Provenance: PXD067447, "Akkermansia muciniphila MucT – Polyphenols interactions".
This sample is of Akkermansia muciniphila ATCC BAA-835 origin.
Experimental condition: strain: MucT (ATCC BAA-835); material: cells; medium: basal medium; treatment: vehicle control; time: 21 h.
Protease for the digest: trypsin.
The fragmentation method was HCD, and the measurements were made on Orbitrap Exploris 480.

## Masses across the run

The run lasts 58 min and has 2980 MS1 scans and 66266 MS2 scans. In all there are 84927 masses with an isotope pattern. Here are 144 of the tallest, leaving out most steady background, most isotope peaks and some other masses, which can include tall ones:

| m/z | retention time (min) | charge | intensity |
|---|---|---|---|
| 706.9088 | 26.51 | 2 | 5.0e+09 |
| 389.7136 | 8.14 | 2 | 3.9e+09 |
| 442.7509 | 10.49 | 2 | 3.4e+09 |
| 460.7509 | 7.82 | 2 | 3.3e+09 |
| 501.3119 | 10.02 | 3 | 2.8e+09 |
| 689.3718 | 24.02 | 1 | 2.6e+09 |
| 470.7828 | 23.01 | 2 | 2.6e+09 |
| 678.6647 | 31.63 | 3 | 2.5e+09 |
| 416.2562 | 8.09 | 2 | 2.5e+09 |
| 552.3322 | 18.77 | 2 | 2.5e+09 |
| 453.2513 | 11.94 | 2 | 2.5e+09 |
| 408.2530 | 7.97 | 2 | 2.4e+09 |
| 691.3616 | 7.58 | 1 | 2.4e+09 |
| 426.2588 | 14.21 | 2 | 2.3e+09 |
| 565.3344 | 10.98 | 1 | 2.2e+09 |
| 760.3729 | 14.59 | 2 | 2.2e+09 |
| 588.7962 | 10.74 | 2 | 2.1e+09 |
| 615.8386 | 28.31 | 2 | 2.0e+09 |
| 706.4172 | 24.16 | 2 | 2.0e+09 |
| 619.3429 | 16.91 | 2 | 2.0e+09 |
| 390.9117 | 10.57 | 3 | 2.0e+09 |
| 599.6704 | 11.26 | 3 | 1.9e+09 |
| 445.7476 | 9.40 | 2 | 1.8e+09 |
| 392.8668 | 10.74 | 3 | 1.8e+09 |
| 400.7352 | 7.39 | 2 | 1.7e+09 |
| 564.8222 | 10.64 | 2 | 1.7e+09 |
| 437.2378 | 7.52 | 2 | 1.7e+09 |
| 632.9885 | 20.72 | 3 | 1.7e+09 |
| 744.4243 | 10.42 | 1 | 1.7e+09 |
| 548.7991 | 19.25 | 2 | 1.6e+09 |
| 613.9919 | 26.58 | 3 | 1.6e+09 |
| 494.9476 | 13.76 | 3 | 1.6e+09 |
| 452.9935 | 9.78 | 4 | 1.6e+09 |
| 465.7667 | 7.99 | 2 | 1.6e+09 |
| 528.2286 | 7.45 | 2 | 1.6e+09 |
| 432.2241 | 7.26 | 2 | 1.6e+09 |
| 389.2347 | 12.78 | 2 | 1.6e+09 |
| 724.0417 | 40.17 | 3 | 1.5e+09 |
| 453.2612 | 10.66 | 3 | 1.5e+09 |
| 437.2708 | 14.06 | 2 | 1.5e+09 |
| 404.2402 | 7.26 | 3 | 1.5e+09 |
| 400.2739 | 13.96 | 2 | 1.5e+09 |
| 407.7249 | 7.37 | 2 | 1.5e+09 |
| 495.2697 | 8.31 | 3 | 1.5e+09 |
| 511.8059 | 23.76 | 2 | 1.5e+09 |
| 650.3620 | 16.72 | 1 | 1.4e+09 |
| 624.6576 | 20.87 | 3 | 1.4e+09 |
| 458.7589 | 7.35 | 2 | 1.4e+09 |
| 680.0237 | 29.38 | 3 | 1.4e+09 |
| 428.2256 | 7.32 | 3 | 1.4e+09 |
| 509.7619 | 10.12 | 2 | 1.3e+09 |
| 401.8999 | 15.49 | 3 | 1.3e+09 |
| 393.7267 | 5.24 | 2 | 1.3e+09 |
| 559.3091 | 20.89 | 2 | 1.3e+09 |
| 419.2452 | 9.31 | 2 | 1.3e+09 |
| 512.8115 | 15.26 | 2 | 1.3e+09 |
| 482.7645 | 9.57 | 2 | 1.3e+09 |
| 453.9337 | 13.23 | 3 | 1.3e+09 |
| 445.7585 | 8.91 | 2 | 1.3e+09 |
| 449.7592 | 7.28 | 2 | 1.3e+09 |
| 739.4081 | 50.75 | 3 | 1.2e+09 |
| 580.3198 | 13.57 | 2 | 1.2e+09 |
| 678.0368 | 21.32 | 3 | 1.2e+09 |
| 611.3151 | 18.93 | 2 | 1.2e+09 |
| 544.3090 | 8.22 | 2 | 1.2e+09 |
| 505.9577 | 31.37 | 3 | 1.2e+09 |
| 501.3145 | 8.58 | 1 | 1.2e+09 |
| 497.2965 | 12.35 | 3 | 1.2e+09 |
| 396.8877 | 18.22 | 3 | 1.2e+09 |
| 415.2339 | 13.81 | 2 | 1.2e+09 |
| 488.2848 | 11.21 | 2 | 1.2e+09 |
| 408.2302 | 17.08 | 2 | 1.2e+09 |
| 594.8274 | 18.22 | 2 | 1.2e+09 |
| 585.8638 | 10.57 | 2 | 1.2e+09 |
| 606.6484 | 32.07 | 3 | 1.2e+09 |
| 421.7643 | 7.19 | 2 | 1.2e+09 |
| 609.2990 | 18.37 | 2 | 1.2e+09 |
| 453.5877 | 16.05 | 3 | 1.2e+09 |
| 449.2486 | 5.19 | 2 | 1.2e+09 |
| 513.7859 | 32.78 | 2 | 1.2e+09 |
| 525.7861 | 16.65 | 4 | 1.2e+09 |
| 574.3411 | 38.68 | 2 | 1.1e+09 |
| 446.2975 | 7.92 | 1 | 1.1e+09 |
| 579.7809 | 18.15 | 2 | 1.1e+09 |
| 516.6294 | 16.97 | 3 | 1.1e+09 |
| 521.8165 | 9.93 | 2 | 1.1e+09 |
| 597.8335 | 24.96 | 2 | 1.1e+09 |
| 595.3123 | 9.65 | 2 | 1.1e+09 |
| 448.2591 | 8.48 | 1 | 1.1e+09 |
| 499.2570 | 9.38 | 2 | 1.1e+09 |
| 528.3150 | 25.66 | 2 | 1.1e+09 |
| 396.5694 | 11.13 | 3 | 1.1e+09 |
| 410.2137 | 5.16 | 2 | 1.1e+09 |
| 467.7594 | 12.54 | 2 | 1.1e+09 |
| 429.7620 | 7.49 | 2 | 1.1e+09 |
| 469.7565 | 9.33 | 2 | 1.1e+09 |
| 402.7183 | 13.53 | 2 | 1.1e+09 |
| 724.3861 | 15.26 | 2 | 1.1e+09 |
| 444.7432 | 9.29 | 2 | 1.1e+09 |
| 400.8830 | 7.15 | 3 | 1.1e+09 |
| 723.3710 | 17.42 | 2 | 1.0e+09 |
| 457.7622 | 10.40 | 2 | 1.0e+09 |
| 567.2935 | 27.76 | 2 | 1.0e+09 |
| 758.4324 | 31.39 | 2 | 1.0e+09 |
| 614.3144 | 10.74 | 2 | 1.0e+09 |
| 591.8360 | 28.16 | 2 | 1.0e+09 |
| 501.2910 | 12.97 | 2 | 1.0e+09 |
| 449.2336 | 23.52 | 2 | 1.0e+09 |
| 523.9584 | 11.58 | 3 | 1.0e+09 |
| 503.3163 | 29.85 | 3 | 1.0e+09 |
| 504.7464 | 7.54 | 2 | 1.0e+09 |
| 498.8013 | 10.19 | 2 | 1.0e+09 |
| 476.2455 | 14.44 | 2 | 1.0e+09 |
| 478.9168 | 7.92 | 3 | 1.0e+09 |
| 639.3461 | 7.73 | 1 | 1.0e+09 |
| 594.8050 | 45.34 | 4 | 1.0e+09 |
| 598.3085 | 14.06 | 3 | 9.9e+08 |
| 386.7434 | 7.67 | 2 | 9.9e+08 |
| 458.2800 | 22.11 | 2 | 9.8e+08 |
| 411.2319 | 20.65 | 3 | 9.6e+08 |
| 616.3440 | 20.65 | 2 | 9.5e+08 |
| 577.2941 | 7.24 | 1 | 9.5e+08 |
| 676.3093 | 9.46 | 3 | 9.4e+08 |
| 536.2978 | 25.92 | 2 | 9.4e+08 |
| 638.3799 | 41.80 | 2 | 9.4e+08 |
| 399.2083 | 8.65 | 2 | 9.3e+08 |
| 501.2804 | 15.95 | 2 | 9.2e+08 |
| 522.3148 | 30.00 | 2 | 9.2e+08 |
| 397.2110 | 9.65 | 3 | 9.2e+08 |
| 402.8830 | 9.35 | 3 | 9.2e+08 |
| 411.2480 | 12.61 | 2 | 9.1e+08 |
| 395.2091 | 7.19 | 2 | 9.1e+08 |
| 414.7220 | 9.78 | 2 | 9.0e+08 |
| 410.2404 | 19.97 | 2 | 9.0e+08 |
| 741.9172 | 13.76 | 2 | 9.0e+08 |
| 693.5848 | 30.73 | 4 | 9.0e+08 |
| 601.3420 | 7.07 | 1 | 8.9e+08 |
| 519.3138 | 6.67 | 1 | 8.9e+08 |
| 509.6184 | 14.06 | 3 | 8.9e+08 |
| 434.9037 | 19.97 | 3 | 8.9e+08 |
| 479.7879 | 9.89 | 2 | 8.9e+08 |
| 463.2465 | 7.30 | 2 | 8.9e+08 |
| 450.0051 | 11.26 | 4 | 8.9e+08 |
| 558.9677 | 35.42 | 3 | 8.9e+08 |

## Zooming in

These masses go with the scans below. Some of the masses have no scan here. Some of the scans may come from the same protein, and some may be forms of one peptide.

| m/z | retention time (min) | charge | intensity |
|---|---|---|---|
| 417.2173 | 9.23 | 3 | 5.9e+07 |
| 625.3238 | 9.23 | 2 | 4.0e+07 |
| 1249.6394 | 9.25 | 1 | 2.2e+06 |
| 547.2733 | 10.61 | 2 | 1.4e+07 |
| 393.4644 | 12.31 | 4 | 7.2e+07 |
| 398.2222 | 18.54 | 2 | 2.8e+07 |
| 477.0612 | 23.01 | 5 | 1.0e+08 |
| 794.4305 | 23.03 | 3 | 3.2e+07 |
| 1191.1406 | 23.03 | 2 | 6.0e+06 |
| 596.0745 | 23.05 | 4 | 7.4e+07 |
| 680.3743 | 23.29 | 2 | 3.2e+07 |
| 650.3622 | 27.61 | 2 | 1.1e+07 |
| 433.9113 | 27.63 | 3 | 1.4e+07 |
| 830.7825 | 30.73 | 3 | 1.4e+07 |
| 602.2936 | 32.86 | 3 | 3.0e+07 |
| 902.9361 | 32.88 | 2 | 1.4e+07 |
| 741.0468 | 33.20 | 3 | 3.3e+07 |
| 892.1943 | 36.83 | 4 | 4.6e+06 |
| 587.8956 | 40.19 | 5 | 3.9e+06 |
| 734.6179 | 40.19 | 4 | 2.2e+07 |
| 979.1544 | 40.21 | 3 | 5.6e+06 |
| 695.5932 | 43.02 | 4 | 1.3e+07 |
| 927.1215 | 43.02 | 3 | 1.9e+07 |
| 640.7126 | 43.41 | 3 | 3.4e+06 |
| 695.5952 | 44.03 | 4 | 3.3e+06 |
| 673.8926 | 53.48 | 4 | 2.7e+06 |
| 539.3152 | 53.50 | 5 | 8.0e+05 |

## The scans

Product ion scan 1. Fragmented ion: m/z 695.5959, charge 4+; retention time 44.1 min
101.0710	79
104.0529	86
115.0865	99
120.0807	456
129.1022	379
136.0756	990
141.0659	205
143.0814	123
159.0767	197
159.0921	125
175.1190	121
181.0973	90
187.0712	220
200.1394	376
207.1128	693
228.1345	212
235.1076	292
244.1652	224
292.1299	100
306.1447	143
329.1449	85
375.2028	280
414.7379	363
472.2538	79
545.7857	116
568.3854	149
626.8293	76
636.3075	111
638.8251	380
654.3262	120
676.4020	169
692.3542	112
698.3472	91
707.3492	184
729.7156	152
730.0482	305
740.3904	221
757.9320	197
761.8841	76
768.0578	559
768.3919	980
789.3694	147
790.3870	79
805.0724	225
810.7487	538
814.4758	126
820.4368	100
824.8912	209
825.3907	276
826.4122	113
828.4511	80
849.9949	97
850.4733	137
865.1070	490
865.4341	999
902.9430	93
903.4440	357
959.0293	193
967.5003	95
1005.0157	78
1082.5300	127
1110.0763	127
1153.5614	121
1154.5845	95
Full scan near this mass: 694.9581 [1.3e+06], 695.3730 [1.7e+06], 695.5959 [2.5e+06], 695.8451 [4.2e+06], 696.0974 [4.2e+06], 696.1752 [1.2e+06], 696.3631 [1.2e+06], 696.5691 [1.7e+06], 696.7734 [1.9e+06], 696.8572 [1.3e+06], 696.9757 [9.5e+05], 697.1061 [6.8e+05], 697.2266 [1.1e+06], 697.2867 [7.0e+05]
Possible identities:
#1 ADYQDLIRGVAGEDWFDISPEARR (prob. 99%)
Source protein: Lysine--tRNA ligase (lysS, B2UQ97)
Fragment annotation: y22(3+) 13C 865.4341 | immonium Y 136.0756 | y20(3+) 13C 768.3919 | y20(3+) 768.0578 | y21(3+) 810.7487 | y22(3+) 865.1070 | immonium F 120.0807 | y10(2+) 638.8251 | y7(2+) 414.7379 | y23(3+) 903.4440 | y19(3+) 13C 730.0482 | y14(2+) 13C 825.3907 | b2 187.0712 | internal GVA 228.1345 | y14(2+) 824.8912 | a2 159.0767 | y19(3+) 729.7156 | y13(2+) 789.3694 | immonium W 159.0921 | y1 175.1190 | y17(3+) 654.3262 | y9(2+) 545.7857 | internal YQ 292.1299 | y16(2+) 902.9430 | y8(2+) 472.2538 | immonium Q 101.0710
Likely co-fragmented peptide: SFAAADPLTDKIGQNVADFLAADM[Oxidation]KR (4+), giving b2 235.1076 | b3 306.1447 | y6 707.3492 | y7 820.4368 | y8 967.5003 | y9 1082.5300 | y10 1153.5614

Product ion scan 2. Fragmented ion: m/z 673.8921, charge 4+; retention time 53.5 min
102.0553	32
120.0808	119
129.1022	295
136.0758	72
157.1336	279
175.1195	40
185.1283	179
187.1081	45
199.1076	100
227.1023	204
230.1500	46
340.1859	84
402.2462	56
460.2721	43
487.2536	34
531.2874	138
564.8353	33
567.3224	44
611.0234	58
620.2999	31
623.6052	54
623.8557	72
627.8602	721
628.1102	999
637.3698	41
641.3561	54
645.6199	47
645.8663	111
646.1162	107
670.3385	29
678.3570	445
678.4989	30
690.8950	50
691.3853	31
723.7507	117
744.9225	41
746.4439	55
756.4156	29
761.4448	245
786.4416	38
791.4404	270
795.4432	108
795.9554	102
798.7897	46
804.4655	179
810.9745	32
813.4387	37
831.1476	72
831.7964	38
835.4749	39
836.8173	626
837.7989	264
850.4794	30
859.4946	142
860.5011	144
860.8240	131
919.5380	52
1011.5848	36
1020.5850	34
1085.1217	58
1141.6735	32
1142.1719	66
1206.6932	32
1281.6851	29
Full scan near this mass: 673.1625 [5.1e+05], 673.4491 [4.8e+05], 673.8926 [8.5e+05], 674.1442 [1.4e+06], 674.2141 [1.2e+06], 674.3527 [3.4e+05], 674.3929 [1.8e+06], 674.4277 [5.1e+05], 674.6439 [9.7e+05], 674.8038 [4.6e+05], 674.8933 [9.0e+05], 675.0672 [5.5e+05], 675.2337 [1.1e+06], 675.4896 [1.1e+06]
Possible identities:
#1 IAPELFLKRLMVGGFTKIFELNR (prob. 99%)
Source protein: Lysine--tRNA ligase (lysS, B2UQ97)
Fragment annotation: y21(4+) 13C 628.1102 | y21(4+) 627.8602 | y21(3+) 836.8173 | y5 678.3570 | a2 157.1336 | y6 791.4404 | y19(3+) 761.4448 | internal PE 227.1023 | b2 185.1283 | y20(3+) 804.4655 | y22(3+) 860.5011 | y4 531.2874 | immonium F 120.0808 | y18(3+) 723.7507 | y22(4+) 13C 645.8663 | y22(4+) 13C2 646.1162 | internal PE-CO 199.1076 | internal PEL 340.1859 | y19(2+) 13C 1142.1719 | y18(2+) 1085.1217 | y3 402.2462 | y11(2+) 641.3561 | y7 919.5380 | y12(2+) 690.8950 | y22(4+) 645.6199 | internal TK 230.1500 | y7(2+) 460.2721 | y1 175.1195 | y17(2+) 1011.5848 | internal PELF 487.2536 | y8 1020.5850 | y19(2+) 1141.6735 | immonium E 102.0553 | y13(2+) 756.4156 | y11 1281.6851

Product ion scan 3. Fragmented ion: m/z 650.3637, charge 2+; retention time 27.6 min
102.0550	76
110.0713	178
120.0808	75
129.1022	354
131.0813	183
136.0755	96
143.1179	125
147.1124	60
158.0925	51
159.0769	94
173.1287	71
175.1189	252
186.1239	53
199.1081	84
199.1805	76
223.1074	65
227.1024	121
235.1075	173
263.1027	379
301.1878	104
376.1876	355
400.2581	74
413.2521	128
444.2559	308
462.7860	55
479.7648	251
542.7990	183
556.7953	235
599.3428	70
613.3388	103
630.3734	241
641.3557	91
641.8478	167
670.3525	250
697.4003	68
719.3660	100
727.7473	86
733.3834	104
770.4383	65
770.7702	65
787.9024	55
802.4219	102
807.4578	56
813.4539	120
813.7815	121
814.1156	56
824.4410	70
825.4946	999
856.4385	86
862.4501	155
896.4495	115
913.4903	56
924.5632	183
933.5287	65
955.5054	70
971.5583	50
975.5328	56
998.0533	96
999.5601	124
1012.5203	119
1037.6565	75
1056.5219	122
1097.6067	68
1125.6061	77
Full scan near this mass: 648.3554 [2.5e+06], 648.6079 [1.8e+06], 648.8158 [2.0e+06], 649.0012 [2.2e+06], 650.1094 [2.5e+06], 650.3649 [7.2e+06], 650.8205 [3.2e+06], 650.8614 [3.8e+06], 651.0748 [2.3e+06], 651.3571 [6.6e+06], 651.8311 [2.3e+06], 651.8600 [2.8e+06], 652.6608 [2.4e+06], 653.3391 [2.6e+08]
Possible identities:
#1 LLDRGDWVGIR (prob. 99%)
Source protein: Lysine--tRNA ligase (lysS, B2UQ97)
Fragment annotation: y1 175.1189 | y8(2+) 479.7648 | b6 670.3525 | y5 630.3734 | prec-NH3(2+) 641.8478 | y9-NH3 1056.5219 | b9 1012.5203 | y7 802.4219 | prec-H2O(2+) 641.3557 | b7 856.4385 | b10 1125.6061 | a2 199.1805 | b8 955.5054 | a10 1097.6067 | y1-NH3 158.0925

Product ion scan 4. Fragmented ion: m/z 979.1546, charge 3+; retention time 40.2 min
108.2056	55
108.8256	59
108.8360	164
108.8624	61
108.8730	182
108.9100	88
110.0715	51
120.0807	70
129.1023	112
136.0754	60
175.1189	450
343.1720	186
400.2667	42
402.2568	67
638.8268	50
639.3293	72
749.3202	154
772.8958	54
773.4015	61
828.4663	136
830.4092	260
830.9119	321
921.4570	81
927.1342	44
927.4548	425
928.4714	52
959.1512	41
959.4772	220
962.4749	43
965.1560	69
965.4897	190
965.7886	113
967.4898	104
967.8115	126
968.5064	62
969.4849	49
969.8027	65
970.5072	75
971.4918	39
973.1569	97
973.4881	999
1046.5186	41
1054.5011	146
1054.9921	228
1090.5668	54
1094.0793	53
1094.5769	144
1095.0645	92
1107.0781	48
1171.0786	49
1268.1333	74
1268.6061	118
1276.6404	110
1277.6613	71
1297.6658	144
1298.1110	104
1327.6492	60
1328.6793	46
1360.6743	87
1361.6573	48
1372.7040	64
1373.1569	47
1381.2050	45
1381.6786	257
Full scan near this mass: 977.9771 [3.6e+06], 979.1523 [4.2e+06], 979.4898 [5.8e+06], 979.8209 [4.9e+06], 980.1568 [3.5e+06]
Possible identities:
#1 RADYQDLIRGVAGEDWFDISPEARR (prob. 90%)
Source protein: Lysine--tRNA ligase (lysS, B2UQ97)
Fragment annotation: prec-NH3(3+) 973.4881 | y1 175.1189 | b15(2+) 13C 830.9119 | b15(2+) 830.4092 | y24-NH3(2+) 1381.6786 | b3 343.1720 | b6 749.3202 | b18(2+) 1054.5011 | y7 828.4663 | y10 1276.6404 | prec-H2O(3+) 973.1569 | y10(2+) 13C 639.3293 | immonium F 120.0807 | y3 402.2568 | b14(2+) 13C 773.4015 | immonium Y 136.0754 | b14(2+) 772.8958 | y9 1090.5668 | y19(2+) 1094.0793 | y10(2+) 638.8268

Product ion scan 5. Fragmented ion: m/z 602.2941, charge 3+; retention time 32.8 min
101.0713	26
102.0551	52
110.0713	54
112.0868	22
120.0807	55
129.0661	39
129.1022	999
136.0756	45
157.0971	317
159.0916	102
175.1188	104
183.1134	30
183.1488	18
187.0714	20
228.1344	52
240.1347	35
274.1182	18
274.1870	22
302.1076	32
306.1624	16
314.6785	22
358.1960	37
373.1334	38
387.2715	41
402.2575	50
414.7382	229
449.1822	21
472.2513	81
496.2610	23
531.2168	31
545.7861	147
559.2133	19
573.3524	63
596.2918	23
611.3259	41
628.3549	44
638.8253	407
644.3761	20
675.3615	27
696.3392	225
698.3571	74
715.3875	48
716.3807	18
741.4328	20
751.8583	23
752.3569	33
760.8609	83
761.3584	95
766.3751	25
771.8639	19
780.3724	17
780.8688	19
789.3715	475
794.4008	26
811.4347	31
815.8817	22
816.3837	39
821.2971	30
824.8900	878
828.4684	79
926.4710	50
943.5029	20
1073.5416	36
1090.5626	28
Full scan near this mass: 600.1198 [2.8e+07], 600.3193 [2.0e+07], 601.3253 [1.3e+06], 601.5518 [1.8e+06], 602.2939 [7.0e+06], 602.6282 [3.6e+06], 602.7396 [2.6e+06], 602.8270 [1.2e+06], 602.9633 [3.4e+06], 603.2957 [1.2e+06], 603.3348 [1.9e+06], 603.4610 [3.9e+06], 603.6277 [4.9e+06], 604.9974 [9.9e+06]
Against scan 1, the neutral mass is about 974.49 Da lighter. The peaks in common include that scan's y1, y7(2+), y8(2+), y9(2+), y10(2+), y13(2+) and y14(2+).
Possible identities:
#1 GVAGEDWFDISPEARR (prob. 99%)
Source protein: Lysine--tRNA ligase (lysS, B2UQ97)
Fragment annotation: a2 129.1022 | y14(2+) 824.8900 | y13(2+) 789.3715 | y10(2+) 638.8253 | b2 157.0971 | y7(2+) 414.7382 | y11(2+) 696.3392 | y9(2+) 545.7861 | y1 175.1188 | immonium W 159.0916 | y12(2+) 13C 761.3584 | y12(2+) 760.8609 | y8(2+) 472.2513 | y7 828.4684 | y6-NH3 698.3571 | immonium F 120.0807 | b3 228.1344 | immonium E 102.0551 | y8-NH3 926.4710 | y3 402.2575 | y6 715.3875 | y5 628.3549 | y5-NH3 611.3259 | y14-NH3(2+) 816.3837 | internal AG 129.0661 | internal AGED 373.1334 | y6(2+) 358.1960 | y9-NH3 1073.5416 | y12-H2O(2+) 13C 752.3569 | y7-NH3 811.4347 | y9 1090.5626 | internal AG-CO 101.0713 | y12-H2O(2+) 751.8583 | prec-H2O(3+) 596.2918 | y5(2+) 314.6785 | b15(2+) 815.8817 | immonium R-NH3 112.0868 | internal DWF 449.1822 | internal GE 187.0714 | y8 943.5029 | y13-H2O(2+) 13C 780.8688 | y13-H2O(2+) 780.3724

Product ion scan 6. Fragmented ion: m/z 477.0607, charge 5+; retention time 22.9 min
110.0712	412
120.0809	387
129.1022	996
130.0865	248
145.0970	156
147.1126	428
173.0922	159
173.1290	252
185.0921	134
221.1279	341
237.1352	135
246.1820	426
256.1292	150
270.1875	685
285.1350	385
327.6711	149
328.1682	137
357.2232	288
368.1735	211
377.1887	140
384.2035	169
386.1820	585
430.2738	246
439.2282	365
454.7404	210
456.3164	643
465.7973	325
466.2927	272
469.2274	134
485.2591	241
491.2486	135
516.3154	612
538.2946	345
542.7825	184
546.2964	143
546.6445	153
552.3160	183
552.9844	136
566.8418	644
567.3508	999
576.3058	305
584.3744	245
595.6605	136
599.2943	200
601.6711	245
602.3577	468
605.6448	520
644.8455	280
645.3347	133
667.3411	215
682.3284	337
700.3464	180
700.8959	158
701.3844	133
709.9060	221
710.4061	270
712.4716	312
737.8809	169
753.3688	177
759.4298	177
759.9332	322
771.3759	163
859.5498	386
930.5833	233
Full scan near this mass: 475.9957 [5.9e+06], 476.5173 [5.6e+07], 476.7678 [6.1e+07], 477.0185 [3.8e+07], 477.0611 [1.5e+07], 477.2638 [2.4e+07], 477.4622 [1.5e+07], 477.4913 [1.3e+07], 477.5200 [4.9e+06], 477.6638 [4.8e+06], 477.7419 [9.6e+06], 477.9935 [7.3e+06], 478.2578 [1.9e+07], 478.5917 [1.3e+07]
Possible identities:
#1 SLRPLPDKWHGLADKEVTYR (prob. 90%)
Source protein: Lysine--tRNA ligase (lysS, B2UQ97)
Fragment annotation: b5 567.3508 | y15(3+) 605.6448 | immonium H 110.0712 | y3 439.2282 | y4 538.2946 | y10(2+) 576.3058 | b3 357.2232 | y11(2+) 644.8455 | a2 173.1290 | y5 667.3411 | y12(2+) 737.8809 | b12(2+) 700.8959 | y8(2+) 491.2486
Likely co-fragmented peptide: TFHVGGTATTAFKQPIVK (4+), giving y1 147.1126 | y2 246.1820 | b3 386.1820 | y4 456.3164 | y5 584.3744 | b6 599.2943 | y6 712.4716 | b8 771.3759

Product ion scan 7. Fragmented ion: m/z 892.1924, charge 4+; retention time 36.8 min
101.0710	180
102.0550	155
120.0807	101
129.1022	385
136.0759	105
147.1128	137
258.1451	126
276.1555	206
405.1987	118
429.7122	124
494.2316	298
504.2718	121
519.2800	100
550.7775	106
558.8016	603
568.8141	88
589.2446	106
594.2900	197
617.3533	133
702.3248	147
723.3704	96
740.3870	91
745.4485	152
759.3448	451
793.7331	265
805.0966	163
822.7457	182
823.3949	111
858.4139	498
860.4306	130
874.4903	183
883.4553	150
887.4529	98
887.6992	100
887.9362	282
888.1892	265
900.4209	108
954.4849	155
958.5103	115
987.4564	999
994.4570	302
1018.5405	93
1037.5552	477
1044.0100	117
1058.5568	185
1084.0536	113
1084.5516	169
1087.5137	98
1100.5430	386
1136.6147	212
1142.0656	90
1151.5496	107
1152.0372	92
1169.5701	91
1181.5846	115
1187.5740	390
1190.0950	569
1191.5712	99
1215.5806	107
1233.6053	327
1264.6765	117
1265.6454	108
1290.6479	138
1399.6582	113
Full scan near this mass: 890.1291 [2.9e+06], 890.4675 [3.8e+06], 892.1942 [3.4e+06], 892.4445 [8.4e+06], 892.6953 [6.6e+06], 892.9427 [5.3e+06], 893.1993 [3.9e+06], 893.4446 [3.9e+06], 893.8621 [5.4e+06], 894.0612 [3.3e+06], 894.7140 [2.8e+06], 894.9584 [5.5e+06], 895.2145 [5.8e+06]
Possible identities:
#1 ARCEELGVEISPDMKDVDVSQQVYEKLVEEK (prob. 99%)
Source protein: Lysine--tRNA ligase (lysS, B2UQ97)
Fragment annotation: b9 987.4564 | y20(2+) 1190.0950 | b8 858.4139 | y8 1037.5552 | b7 759.3448 | b11 1187.5740 | b10 1100.5430 | y1-H2O 129.1022 | y21(2+) 1233.6053 | b18(2+) 994.4570 | b9(2+) 494.2316 | prec-NH3(4+) 887.9362 | prec-NH3(4+) 13C 888.1892 | y20(3+) 793.7331 | y9 1136.6147 | y2 276.1555 | b11(2+) 594.2900 | y7 874.4903 | y21(3+) 822.7457 | immonium Q 101.0710 | y18(2+) 13C 1084.5516 | y16(2+) 954.4849 | immonium E 102.0550 | y6 745.4485 | b6 702.3248 | y1 147.1128 | y5 617.3533 | y22(3+) 860.4306 | y2-H2O 258.1451 | b8(2+) 429.7122 | y4 504.2718 | y3 405.1987 | y10 1264.6765 | b19(2+) 1044.0100 | y20-NH3(2+) 1181.5846 | b13 1399.6582 | y18(2+) 1084.0536 | b22(2+) 1215.5806 | b21(2+) 1151.5496 | b10(2+) 550.7775 | b5 589.2446 | immonium Y 136.0759 | y8(2+) 519.2800 | prec-H2O(4+) 887.6992 | b20(2+) 1087.5137 | y17(2+) 1018.5405 | y12(2+) 740.3870 | b11-H2O 1169.5701 | y9(2+) 568.8141

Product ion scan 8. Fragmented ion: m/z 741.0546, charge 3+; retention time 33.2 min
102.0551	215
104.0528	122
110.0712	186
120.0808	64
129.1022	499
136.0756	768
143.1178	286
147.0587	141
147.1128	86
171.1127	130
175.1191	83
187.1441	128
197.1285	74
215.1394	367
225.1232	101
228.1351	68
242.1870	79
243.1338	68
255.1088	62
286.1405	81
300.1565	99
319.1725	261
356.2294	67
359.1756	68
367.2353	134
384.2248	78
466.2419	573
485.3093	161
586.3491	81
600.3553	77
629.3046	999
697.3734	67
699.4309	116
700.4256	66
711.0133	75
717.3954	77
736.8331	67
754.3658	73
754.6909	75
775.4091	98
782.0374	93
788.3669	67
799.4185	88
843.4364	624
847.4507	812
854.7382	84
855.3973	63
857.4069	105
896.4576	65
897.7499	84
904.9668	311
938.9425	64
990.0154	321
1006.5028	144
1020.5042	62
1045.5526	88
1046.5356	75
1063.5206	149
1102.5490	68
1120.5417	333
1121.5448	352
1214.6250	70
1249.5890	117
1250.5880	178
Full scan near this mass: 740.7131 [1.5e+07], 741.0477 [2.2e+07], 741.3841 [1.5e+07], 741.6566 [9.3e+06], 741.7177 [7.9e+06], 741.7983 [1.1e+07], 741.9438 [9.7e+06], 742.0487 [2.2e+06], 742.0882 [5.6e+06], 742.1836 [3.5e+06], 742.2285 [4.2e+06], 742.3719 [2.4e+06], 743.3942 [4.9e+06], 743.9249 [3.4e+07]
Possible identities:
#1 ELGIDPYGARFDVTTTPAGLK (prob. 90%)
Source protein: Lysine--tRNA ligase (lysS, B2UQ97)
Fragment annotation: y16(2+) 847.4507 | immonium Y 136.0756 | y1-H2O 129.1022 | a2 215.1394 | y19(2+) 990.0154 | y17(2+) 904.9668 | a1 102.0551 | y5 485.3093 | b2-H2O 225.1232 | b3 300.1565 | y1 147.1128 | internal GID 286.1405 | y6 586.3491 | y2-H2O 242.1870 | y14(2+) 717.3954 | b2 243.1338 | y17-NH3(2+) 896.4576 | immonium F 120.0808

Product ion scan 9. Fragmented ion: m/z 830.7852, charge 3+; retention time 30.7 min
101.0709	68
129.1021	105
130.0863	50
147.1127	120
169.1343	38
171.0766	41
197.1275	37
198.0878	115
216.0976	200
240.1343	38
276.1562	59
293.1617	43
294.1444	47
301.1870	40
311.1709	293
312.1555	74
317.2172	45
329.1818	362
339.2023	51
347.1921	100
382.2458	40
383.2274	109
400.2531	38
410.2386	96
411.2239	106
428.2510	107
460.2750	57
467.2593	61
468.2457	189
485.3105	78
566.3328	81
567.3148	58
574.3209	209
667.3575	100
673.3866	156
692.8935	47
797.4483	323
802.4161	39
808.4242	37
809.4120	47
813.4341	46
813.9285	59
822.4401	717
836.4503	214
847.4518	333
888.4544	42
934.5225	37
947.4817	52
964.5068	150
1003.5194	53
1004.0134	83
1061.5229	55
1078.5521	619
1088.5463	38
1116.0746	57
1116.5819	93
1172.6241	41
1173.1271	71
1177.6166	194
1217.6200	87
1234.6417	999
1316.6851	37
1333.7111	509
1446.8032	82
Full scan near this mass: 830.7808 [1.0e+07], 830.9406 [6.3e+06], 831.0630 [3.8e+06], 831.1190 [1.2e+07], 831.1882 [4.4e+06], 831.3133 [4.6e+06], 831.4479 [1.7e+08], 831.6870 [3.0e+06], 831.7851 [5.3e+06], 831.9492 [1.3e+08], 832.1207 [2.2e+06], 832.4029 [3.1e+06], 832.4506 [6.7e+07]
Relative to scan 8, the neutral mass is about 269.19 Da heavier. Recurring here: scan 8's y1, y5 and y16(2+).
Possible identities:
#1 IRELGIDPYGARFDVTTTPAGLK (prob. 90%)
Source protein: Lysine--tRNA ligase (lysS, B2UQ97)
Fragment annotation: b20-H2O(2+) 1078.5521 | y16(2+) 847.4518 | b7 797.4483 | y1 147.1127 | y1-H2O 129.1021 | b21(2+) 13C 1116.5819 | b18(2+) 13C 1004.0134 | y5 485.3105 | b22(2+) 13C 1173.1271 | b21(2+) 1116.0746 | b18(2+) 1003.5194 | internal PAGL 339.2023 | y1-NH3 130.0863 | y3 317.2172 | b22(2+) 1172.6241 | b14(2+) 802.4161
Likely co-fragmented peptide: QSIVGVNQYVNLAEK (2+), giving b2 216.0976 | y2 276.1562 | b3 329.1818 | y3 347.1921 | b4 428.2510 | y4 460.2750 | y5 574.3209 | y6 673.3866 | y7 836.4503 | y8 964.5068 | y10 1177.6166 | y11 1234.6417 | y12 1333.7111 | y13 1446.8032

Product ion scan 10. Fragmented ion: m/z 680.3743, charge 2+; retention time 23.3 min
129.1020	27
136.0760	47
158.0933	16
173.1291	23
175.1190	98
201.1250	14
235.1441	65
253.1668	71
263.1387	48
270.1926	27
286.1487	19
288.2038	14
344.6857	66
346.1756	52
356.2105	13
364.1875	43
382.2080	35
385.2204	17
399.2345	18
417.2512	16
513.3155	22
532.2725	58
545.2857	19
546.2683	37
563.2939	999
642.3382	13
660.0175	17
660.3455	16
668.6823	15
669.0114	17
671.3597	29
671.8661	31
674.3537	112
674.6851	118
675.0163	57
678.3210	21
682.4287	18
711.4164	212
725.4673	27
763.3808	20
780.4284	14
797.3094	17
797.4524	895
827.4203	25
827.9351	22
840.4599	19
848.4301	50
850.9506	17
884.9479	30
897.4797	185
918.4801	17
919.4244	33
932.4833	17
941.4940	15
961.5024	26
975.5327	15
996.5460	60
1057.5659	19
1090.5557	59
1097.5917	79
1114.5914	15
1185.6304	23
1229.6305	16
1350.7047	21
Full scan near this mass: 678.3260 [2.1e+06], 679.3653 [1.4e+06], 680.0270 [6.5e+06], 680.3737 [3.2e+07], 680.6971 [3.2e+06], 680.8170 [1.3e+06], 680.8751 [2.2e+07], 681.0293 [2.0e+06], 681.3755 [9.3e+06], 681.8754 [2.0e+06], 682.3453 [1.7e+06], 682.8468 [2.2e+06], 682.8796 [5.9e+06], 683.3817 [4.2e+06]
Possible identities:
#1 IRELGIDPYGAR (prob. 99%)
Source protein: Lysine--tRNA ligase (lysS, B2UQ97)
Fragment annotation: y5 563.2939 | b7 797.4524 | y1 175.1190 | b2-NH3 253.1668 | y10 1090.5557 | y8 848.4301 | immonium Y 136.0760 | y5-NH3 546.2683 | b3-NH3 382.2080 | prec-NH3(2+) 671.8661 | prec-H2O(2+) 671.3597 | b2 270.1926 | y9 961.5024 | b11 1185.6304 | y6 678.3210 | b9 1057.5659 | y3-NH3 286.1487 | b6 682.4287 | b3 399.2345 | y1-NH3 158.0933 | y11-NH3 1229.6305 | b10 1114.5914 | b7-NH3 780.4284
Likely co-fragmented peptide: VYTVGEPTPLQR (2+), giving b2 263.1387 | b3 364.1875 | y4 513.3155 | y6 711.4164 | y7 840.4599 | y8 897.4797 | y9 996.5460 | y10 1097.5917

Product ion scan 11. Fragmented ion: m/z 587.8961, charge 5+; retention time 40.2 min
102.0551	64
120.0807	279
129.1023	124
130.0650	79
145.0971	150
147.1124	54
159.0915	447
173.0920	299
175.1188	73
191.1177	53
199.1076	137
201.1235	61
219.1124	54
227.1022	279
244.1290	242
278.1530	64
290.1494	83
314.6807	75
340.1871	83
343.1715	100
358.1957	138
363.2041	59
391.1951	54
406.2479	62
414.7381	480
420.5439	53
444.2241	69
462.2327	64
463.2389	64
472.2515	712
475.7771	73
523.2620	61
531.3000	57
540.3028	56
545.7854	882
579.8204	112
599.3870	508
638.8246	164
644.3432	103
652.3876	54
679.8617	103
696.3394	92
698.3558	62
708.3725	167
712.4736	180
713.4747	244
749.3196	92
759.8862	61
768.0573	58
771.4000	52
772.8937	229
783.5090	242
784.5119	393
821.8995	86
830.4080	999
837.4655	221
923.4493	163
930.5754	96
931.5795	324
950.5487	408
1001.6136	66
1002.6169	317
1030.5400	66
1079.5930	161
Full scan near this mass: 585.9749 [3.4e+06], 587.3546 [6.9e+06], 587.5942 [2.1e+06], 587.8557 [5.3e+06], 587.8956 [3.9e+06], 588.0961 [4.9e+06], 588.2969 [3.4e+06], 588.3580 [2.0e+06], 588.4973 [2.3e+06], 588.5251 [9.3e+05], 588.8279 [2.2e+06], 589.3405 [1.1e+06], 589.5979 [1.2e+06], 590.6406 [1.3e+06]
The same neutral mass as scan 4, at another charge and at about the same time. Shared peaks include that scan's b3, b6, b14(2+), b15(2+), y1 and y10(2+).
Possible identities:
#1 RADYQDLIRGVAGEDWFDISPEARR (prob. 99%)
Source protein: Lysine--tRNA ligase (lysS, B2UQ97)
Fragment annotation: b15(2+) 830.4080 | y9(2+) 545.7854 | y8(2+) 472.2515 | y7(2+) 414.7381 | immonium W 159.0915 | immonium F 120.0807 | internal PE 227.1022 | b14(2+) 772.8937 | b13(2+) 708.3725 | y10(2+) 638.8246 | b16(2+) 923.4493 | y6(2+) 358.1957 | internal PE-CO 199.1076 | b11(2+) 644.3432 | b12(2+) 679.8617 | b3 343.1715 | b6 749.3196 | y11(2+) 696.3394 | b15-NH3(2+) 821.8995 | y5(2+) 314.6807 | y1 175.1188 | immonium E 102.0551 | y6-NH3 698.3558 | internal IS 201.1235 | y20(3+) 768.0573 | y4 531.3000
Likely co-fragmented peptide: TAAFALPLLTR (2+), giving b2 173.0920 | b3 244.1290 | b4 391.1951 | b5 462.2327 | y5 599.3870 | y6 712.4736 | y7 783.5090 | y8 930.5754 | y9 1001.6136

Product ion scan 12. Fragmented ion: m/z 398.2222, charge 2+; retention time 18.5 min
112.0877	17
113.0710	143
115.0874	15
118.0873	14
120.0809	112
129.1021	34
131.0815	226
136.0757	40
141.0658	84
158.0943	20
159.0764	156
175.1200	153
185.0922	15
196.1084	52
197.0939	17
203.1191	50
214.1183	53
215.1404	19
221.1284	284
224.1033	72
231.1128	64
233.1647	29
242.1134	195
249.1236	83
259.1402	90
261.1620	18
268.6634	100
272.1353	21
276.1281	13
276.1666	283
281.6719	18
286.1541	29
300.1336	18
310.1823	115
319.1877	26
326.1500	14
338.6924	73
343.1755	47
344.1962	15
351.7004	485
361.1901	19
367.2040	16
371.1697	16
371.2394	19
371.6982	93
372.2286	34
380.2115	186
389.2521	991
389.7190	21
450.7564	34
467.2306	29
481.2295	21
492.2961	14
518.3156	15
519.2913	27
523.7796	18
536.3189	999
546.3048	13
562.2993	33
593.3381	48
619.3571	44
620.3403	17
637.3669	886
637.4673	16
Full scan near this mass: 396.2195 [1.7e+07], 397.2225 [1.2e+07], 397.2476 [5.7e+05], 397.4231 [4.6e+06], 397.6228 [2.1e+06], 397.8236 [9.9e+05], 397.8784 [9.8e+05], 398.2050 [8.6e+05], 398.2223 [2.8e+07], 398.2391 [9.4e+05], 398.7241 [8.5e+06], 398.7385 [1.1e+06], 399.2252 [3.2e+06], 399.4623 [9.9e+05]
Possible identities:
#1 GTTFLTR (prob. 99%)
Source protein: Lysine--tRNA ligase (lysS, B2UQ97)
Fragment annotation: y4 536.3189 | y3 389.2521 | y5 637.3669 | internal TF-CO 221.1284 | y2 276.1666 | a2 131.0815 | b3-H2O 242.1134 | b2 159.0764 | y1 175.1200 | y5-H2O(2+) 310.1823 | immonium F 120.0809 | y4(2+) 268.6634 | y2-NH3 259.1402 | b2-H2O 141.0658 | internal TF 249.1236 | internal TF-H2O 231.1128 | y5-H2O 619.3571 | y3-NH3 372.2286 | internal FL-CO 233.1647 | y4-NH3 519.2913 | y5(2+) 319.1877 | y1-NH3 158.0943 | internal LT 215.1404 | y3-H2O 371.2394 | internal FL 261.1620 | y5-NH3 620.3403 | immonium R-NH3 112.0877

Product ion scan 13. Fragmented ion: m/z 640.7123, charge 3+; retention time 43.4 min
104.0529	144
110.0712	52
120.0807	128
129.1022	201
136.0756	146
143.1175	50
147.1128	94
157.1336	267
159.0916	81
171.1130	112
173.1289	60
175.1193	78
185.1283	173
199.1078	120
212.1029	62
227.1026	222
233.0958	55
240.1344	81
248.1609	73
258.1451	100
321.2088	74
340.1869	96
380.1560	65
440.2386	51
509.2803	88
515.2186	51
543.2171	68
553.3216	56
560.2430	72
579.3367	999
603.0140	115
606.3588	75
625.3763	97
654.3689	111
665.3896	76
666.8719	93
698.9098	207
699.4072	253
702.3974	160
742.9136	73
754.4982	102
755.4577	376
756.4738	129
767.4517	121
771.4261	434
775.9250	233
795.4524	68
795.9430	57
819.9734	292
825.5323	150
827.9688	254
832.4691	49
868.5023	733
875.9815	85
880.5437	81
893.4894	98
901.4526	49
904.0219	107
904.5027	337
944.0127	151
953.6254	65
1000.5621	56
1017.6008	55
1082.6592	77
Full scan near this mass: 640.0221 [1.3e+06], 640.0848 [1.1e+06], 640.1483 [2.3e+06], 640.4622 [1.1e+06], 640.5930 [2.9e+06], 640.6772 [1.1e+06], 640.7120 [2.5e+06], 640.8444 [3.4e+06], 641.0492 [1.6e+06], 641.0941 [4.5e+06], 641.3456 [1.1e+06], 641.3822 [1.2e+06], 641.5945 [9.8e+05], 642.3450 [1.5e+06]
Compared with scan 2, the neutral mass is about 772.42 Da lighter. Shared peaks include that scan's b2. Shifted by that mass, divided by the ion's charge: scan 2's y7 to 147.1128 (y1 here), y8 to 248.1609 (y2 here), y17(2+) to 625.3763 (y11(2+) here), y18(2+) to 698.9098 (y12(2+) here), y19(2+) to 755.4577 (y13(2+) here).
Possible identities:
#1 IAPELFLKRLMVGGFTK (prob. 99%)
Source protein: Lysine--tRNA ligase (lysS, B2UQ97)
Fragment annotation: y15(3+) 579.3367 | y15(2+) 868.5023 | y13(2+) 755.4577 | y14(2+) 819.9734 | a2 157.1336 | y12(2+) 13C 699.4072 | y12(2+) 698.9098 | y1-H2O 129.1022 | b2 185.1283 | immonium M 104.0529 | immonium F 120.0807 | y16(3+) 603.0140 | y16(2+) 904.0219 | y11(2+) 625.3763 | internal PEL 340.1869 | y1 147.1128 | y2 248.1609

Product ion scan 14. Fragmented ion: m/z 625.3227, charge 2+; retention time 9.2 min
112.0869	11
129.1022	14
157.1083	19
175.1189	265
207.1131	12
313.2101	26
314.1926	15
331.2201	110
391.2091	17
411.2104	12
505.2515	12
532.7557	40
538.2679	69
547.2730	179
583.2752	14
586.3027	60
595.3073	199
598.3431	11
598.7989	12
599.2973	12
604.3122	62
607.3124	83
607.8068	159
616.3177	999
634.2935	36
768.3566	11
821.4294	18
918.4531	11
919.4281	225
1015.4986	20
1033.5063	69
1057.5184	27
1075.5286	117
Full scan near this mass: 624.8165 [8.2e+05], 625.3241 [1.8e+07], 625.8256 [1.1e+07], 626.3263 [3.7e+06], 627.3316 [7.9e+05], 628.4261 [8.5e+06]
Possible identities:
#1 SFRNEGIDRR (prob. 99%)
Source protein: Lysine--tRNA ligase (lysS, B2UQ97)
Fragment annotation: prec-H2O(2+) 616.3177 | y1 175.1189 | b8 919.4281 | b9 1075.5286 | y2 331.2201 | b9(2+) 538.2679 | b5 634.2935 | b9-H2O 1057.5184 | y2-H2O 313.2101 | y1-H2O 157.1083 | b3 391.2091 | y2-NH3 314.1926 | b4 505.2515 | a2 207.1131 | y5-H2O 598.3431 | immonium R-NH3 112.0869

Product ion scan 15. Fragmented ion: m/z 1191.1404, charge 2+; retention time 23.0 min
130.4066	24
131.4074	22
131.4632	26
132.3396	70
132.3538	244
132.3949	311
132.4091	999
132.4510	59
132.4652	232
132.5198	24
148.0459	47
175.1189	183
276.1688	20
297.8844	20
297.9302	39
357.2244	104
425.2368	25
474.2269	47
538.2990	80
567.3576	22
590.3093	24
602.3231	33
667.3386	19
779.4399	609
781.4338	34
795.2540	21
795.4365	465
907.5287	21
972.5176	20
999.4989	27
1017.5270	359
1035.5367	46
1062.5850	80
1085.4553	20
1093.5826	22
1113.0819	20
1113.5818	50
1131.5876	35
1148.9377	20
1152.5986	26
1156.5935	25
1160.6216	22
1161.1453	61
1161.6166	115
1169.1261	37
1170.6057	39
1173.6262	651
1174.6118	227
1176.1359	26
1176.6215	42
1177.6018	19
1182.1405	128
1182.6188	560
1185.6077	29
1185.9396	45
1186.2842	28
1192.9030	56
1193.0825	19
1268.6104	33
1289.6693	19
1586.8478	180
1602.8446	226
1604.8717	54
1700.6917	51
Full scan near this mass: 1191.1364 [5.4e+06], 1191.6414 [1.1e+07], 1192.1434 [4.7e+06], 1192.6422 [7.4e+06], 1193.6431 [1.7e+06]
Same neutral mass as scan 6, at another charge and at about the same time. Recurring here: that scan's b3, b5, y4 and y5.
Possible identities:
#1 SLRPLPDKWHGLADKEVTYR (prob. 90%)
Source protein: Lysine--tRNA ligase (lysS, B2UQ97)
Fragment annotation: b7 779.4399 | prec-NH3(2+) 1182.6188 | y6 795.4365 | y13 1602.8446 | y1 175.1189 | b14 1586.8478 | prec-H2O(2+) 1182.1405 | b3 357.2244 | y4 538.2990 | b5 567.3576 | b8 907.5287 | y5 667.3386

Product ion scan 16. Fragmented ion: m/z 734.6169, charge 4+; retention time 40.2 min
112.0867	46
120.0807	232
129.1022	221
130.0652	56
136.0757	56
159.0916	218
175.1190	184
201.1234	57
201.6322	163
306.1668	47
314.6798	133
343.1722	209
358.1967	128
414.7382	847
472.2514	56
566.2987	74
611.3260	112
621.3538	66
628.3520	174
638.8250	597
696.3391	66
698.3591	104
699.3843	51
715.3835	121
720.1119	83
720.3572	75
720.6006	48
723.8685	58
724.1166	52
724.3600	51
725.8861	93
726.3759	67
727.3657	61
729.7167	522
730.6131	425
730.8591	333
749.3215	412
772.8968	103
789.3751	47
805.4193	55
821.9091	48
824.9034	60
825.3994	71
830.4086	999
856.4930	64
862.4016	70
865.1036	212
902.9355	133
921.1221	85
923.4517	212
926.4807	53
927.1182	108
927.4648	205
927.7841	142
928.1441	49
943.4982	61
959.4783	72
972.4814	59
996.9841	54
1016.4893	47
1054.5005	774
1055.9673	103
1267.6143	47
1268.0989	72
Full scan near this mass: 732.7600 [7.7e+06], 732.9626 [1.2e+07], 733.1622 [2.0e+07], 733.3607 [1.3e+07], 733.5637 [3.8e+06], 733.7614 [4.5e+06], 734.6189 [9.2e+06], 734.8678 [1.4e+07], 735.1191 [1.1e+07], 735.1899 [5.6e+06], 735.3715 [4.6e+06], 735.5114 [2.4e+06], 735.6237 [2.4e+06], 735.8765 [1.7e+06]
The same neutral mass as scan 4, at another charge and at about the same time. The peaks in common include scan 4's b3, b6, b14(2+), b15(2+), b18(2+), y1 and y10(2+).
Possible identities:
#1 RADYQDLIRGVAGEDWFDISPEARR (prob. 99%)
Source protein: Lysine--tRNA ligase (lysS, B2UQ97)
Fragment annotation: b15(2+) 830.4086 | y7(2+) 414.7382 | b18(2+) 1054.5005 | y10(2+) 638.8250 | y19(3+) 729.7167 | b6 749.3215 | immonium F 120.0807 | immonium W 159.0916 | b16(2+) 923.4517 | y22(3+) 865.1036 | b3 343.1722 | y1 175.1190 | y5 628.3520 | y3(2+) 201.6322 | y16(2+) 902.9355 | y5(2+) 314.6798 | y6(2+) 358.1967 | y6 715.3835 | y5-NH3 611.3260 | y24(3+) 927.1182 | y6-NH3 698.3591 | b14(2+) 772.8968 | b24(3+) 921.1221 | b9(2+) 566.2987 | b7 862.4016 | y11(2+) 696.3391 | y8 943.4982 | y17-NH3(2+) 972.4814 | internal IS 201.1234 | immonium Y 136.0757 | y8(2+) 472.2514 | b17(2+) 996.9841 | y5-NH3(2+) 306.1668 | b22(2+) 1267.6143 | y13(2+) 789.3751 | immonium R-NH3 112.0867

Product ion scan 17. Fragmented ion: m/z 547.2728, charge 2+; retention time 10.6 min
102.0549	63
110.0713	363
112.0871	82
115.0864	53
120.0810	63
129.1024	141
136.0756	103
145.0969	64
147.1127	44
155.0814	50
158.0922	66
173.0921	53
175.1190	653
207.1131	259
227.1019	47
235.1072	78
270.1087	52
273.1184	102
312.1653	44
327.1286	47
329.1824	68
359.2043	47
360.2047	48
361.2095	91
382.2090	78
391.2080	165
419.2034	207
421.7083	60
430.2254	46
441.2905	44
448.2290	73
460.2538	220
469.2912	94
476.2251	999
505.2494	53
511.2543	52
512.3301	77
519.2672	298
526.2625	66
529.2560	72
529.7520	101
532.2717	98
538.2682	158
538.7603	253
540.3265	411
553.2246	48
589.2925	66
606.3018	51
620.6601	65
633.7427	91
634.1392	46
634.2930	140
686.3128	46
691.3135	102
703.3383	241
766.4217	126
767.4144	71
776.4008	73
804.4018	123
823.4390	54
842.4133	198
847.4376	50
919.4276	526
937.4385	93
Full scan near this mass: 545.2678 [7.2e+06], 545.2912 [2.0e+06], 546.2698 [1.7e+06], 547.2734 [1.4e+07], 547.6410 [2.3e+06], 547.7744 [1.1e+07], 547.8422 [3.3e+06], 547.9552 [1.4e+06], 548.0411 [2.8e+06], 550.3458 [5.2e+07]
Against scan 14, the neutral mass is about 156.10 Da lighter. Shared peaks include scan 14's b3, b4, b5, b8 and y1.
Possible identities:
#1 SFRNEGIDR (prob. 99%)
Source protein: Lysine--tRNA ligase (lysS, B2UQ97)
Fragment annotation: y1 175.1190 | b8 919.4276 | a2 207.1131 | prec-NH3(2+) 538.7603 | y6 703.3383 | y4 460.2538 | y7-NH3 842.4133 | b3 391.2080 | prec-H2O(2+) 538.2682 | b5 634.2930 | b7 804.4018 | y2-NH3 273.1184 | b6 691.3135 | immonium R-NH3 112.0871 | b2 235.1072 | a7 776.4008 | y1-NH3 158.0922 | y5 589.2925 | immonium F 120.0810 | immonium E 102.0549 | y7-NH3(2+) 421.7083 | b4 505.2494 | a5 606.3018 | y6-NH3 686.3128 | y7(2+) 430.2254

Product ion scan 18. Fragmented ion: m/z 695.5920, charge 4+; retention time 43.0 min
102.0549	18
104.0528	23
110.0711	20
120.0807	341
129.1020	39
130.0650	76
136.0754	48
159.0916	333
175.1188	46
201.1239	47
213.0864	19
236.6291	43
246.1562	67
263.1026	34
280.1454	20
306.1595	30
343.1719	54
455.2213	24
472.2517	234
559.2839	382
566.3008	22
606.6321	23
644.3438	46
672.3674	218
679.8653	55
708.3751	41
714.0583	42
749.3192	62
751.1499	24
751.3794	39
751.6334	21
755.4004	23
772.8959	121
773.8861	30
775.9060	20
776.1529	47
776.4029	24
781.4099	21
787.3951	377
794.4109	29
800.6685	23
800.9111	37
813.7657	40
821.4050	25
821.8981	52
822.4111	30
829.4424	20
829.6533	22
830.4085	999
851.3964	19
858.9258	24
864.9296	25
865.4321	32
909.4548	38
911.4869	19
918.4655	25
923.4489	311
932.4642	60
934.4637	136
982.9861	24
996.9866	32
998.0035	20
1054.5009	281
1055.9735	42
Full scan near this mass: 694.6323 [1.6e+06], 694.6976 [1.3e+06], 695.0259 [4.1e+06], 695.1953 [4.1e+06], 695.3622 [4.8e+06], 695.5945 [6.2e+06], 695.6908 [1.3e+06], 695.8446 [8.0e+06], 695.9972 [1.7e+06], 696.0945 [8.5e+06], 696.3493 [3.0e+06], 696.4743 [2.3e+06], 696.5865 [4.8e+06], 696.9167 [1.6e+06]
Compared with scan 16, the neutral mass is about 156.10 Da lighter. Recurring here: scan 16's b6, b9(2+), b14(2+), b15(2+), b16(2+), b17(2+), b18(2+) and y1. Shifted by that mass, divided by the ion's charge: that scan's y5 to 472.2517 (y4 here), y5(2+) to 236.6291 (y4(2+) here), y6 to 559.2839 (y5 here), y6(2+) to 280.1454 (y5(2+) here), y8 to 787.3951 (y7 here).
Possible identities:
#1 RADYQDLIRGVAGEDWFDISPEAR (prob. 99%)
Source protein: Lysine--tRNA ligase (lysS, B2UQ97)
Fragment annotation: b15(2+) 830.4085 | y5 559.2839 | y7 787.3951 | immonium F 120.0807 | immonium W 159.0916 | b16(2+) 923.4489 | b18(2+) 1054.5009 | y4 472.2517 | y6 672.3674 | y8 934.4637 | b14(2+) 772.8959 | y2 246.1562 | b6 749.3192 | b12(2+) 679.8653 | b3 343.1719 | b15-NH3(2+) 821.8981 | immonium Y 136.0754 | internal IS 201.1239 | y1 175.1188 | b11(2+) 644.3438 | y4(2+) 236.6291 | b13(2+) 708.3751 | internal FD 263.1026 | b17(2+) 996.9866 | b15-H2O(2+) 821.4050 | y4-NH3 455.2213 | b9(2+) 566.3008 | y5(2+) 280.1454 | immonium E 102.0549

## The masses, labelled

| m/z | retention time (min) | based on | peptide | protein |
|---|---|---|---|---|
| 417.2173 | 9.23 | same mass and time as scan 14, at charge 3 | SFRNEGIDRR | lysS |
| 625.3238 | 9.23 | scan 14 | SFRNEGIDRR | lysS |
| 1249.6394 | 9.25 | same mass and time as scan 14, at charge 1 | SFRNEGIDRR | lysS |
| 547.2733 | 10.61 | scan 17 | SFRNEGIDR | lysS |
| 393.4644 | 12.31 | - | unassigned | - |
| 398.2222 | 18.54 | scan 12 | GTTFLTR | lysS |
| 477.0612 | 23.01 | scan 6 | SLRPLPDKWHGLADKEVTYR | lysS |
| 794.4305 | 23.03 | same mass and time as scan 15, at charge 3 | SLRPLPDKWHGLADKEVTYR | lysS |
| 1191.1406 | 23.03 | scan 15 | SLRPLPDKWHGLADKEVTYR | lysS |
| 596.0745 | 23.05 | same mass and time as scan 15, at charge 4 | SLRPLPDKWHGLADKEVTYR | lysS |
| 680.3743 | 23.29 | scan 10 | IRELGIDPYGAR | lysS |
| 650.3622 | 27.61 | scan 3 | LLDRGDWVGIR | lysS |
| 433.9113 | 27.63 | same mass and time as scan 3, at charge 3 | LLDRGDWVGIR | lysS |
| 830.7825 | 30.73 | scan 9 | IRELGIDPYGARFDVTTTPAGLK | lysS |
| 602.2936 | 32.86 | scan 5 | GVAGEDWFDISPEARR | lysS |
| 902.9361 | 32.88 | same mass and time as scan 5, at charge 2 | GVAGEDWFDISPEARR | lysS |
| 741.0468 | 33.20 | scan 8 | ELGIDPYGARFDVTTTPAGLK | lysS |
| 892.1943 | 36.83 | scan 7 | ARCEELGVEISPDMKDVDVSQQVYEKLVEEK | lysS |
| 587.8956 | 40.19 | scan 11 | RADYQDLIRGVAGEDWFDISPEARR | lysS |
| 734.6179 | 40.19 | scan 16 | RADYQDLIRGVAGEDWFDISPEARR | lysS |
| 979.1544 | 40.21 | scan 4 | RADYQDLIRGVAGEDWFDISPEARR | lysS |
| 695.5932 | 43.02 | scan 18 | RADYQDLIRGVAGEDWFDISPEAR | lysS |
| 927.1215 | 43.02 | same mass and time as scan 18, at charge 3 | RADYQDLIRGVAGEDWFDISPEAR | lysS |
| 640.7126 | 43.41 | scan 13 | IAPELFLKRLMVGGFTK | lysS |
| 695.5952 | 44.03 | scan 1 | ADYQDLIRGVAGEDWFDISPEARR | lysS |
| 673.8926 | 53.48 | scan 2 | IAPELFLKRLMVGGFTKIFELNR | lysS |
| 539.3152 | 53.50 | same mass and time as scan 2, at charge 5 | IAPELFLKRLMVGGFTKIFELNR | lysS |

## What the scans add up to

- Scans 1, 2, 3, 4, 5, 6, 7, 8, 9, 10, 11, 12, 13, 14, 15, 16, 17 and 18: 15 peptides of Lysine--tRNA ligase (lysS, B2UQ97). These scans cover residues 27-49, 104-121, 138-157, 227-259 and 321-376 of its 493 residues.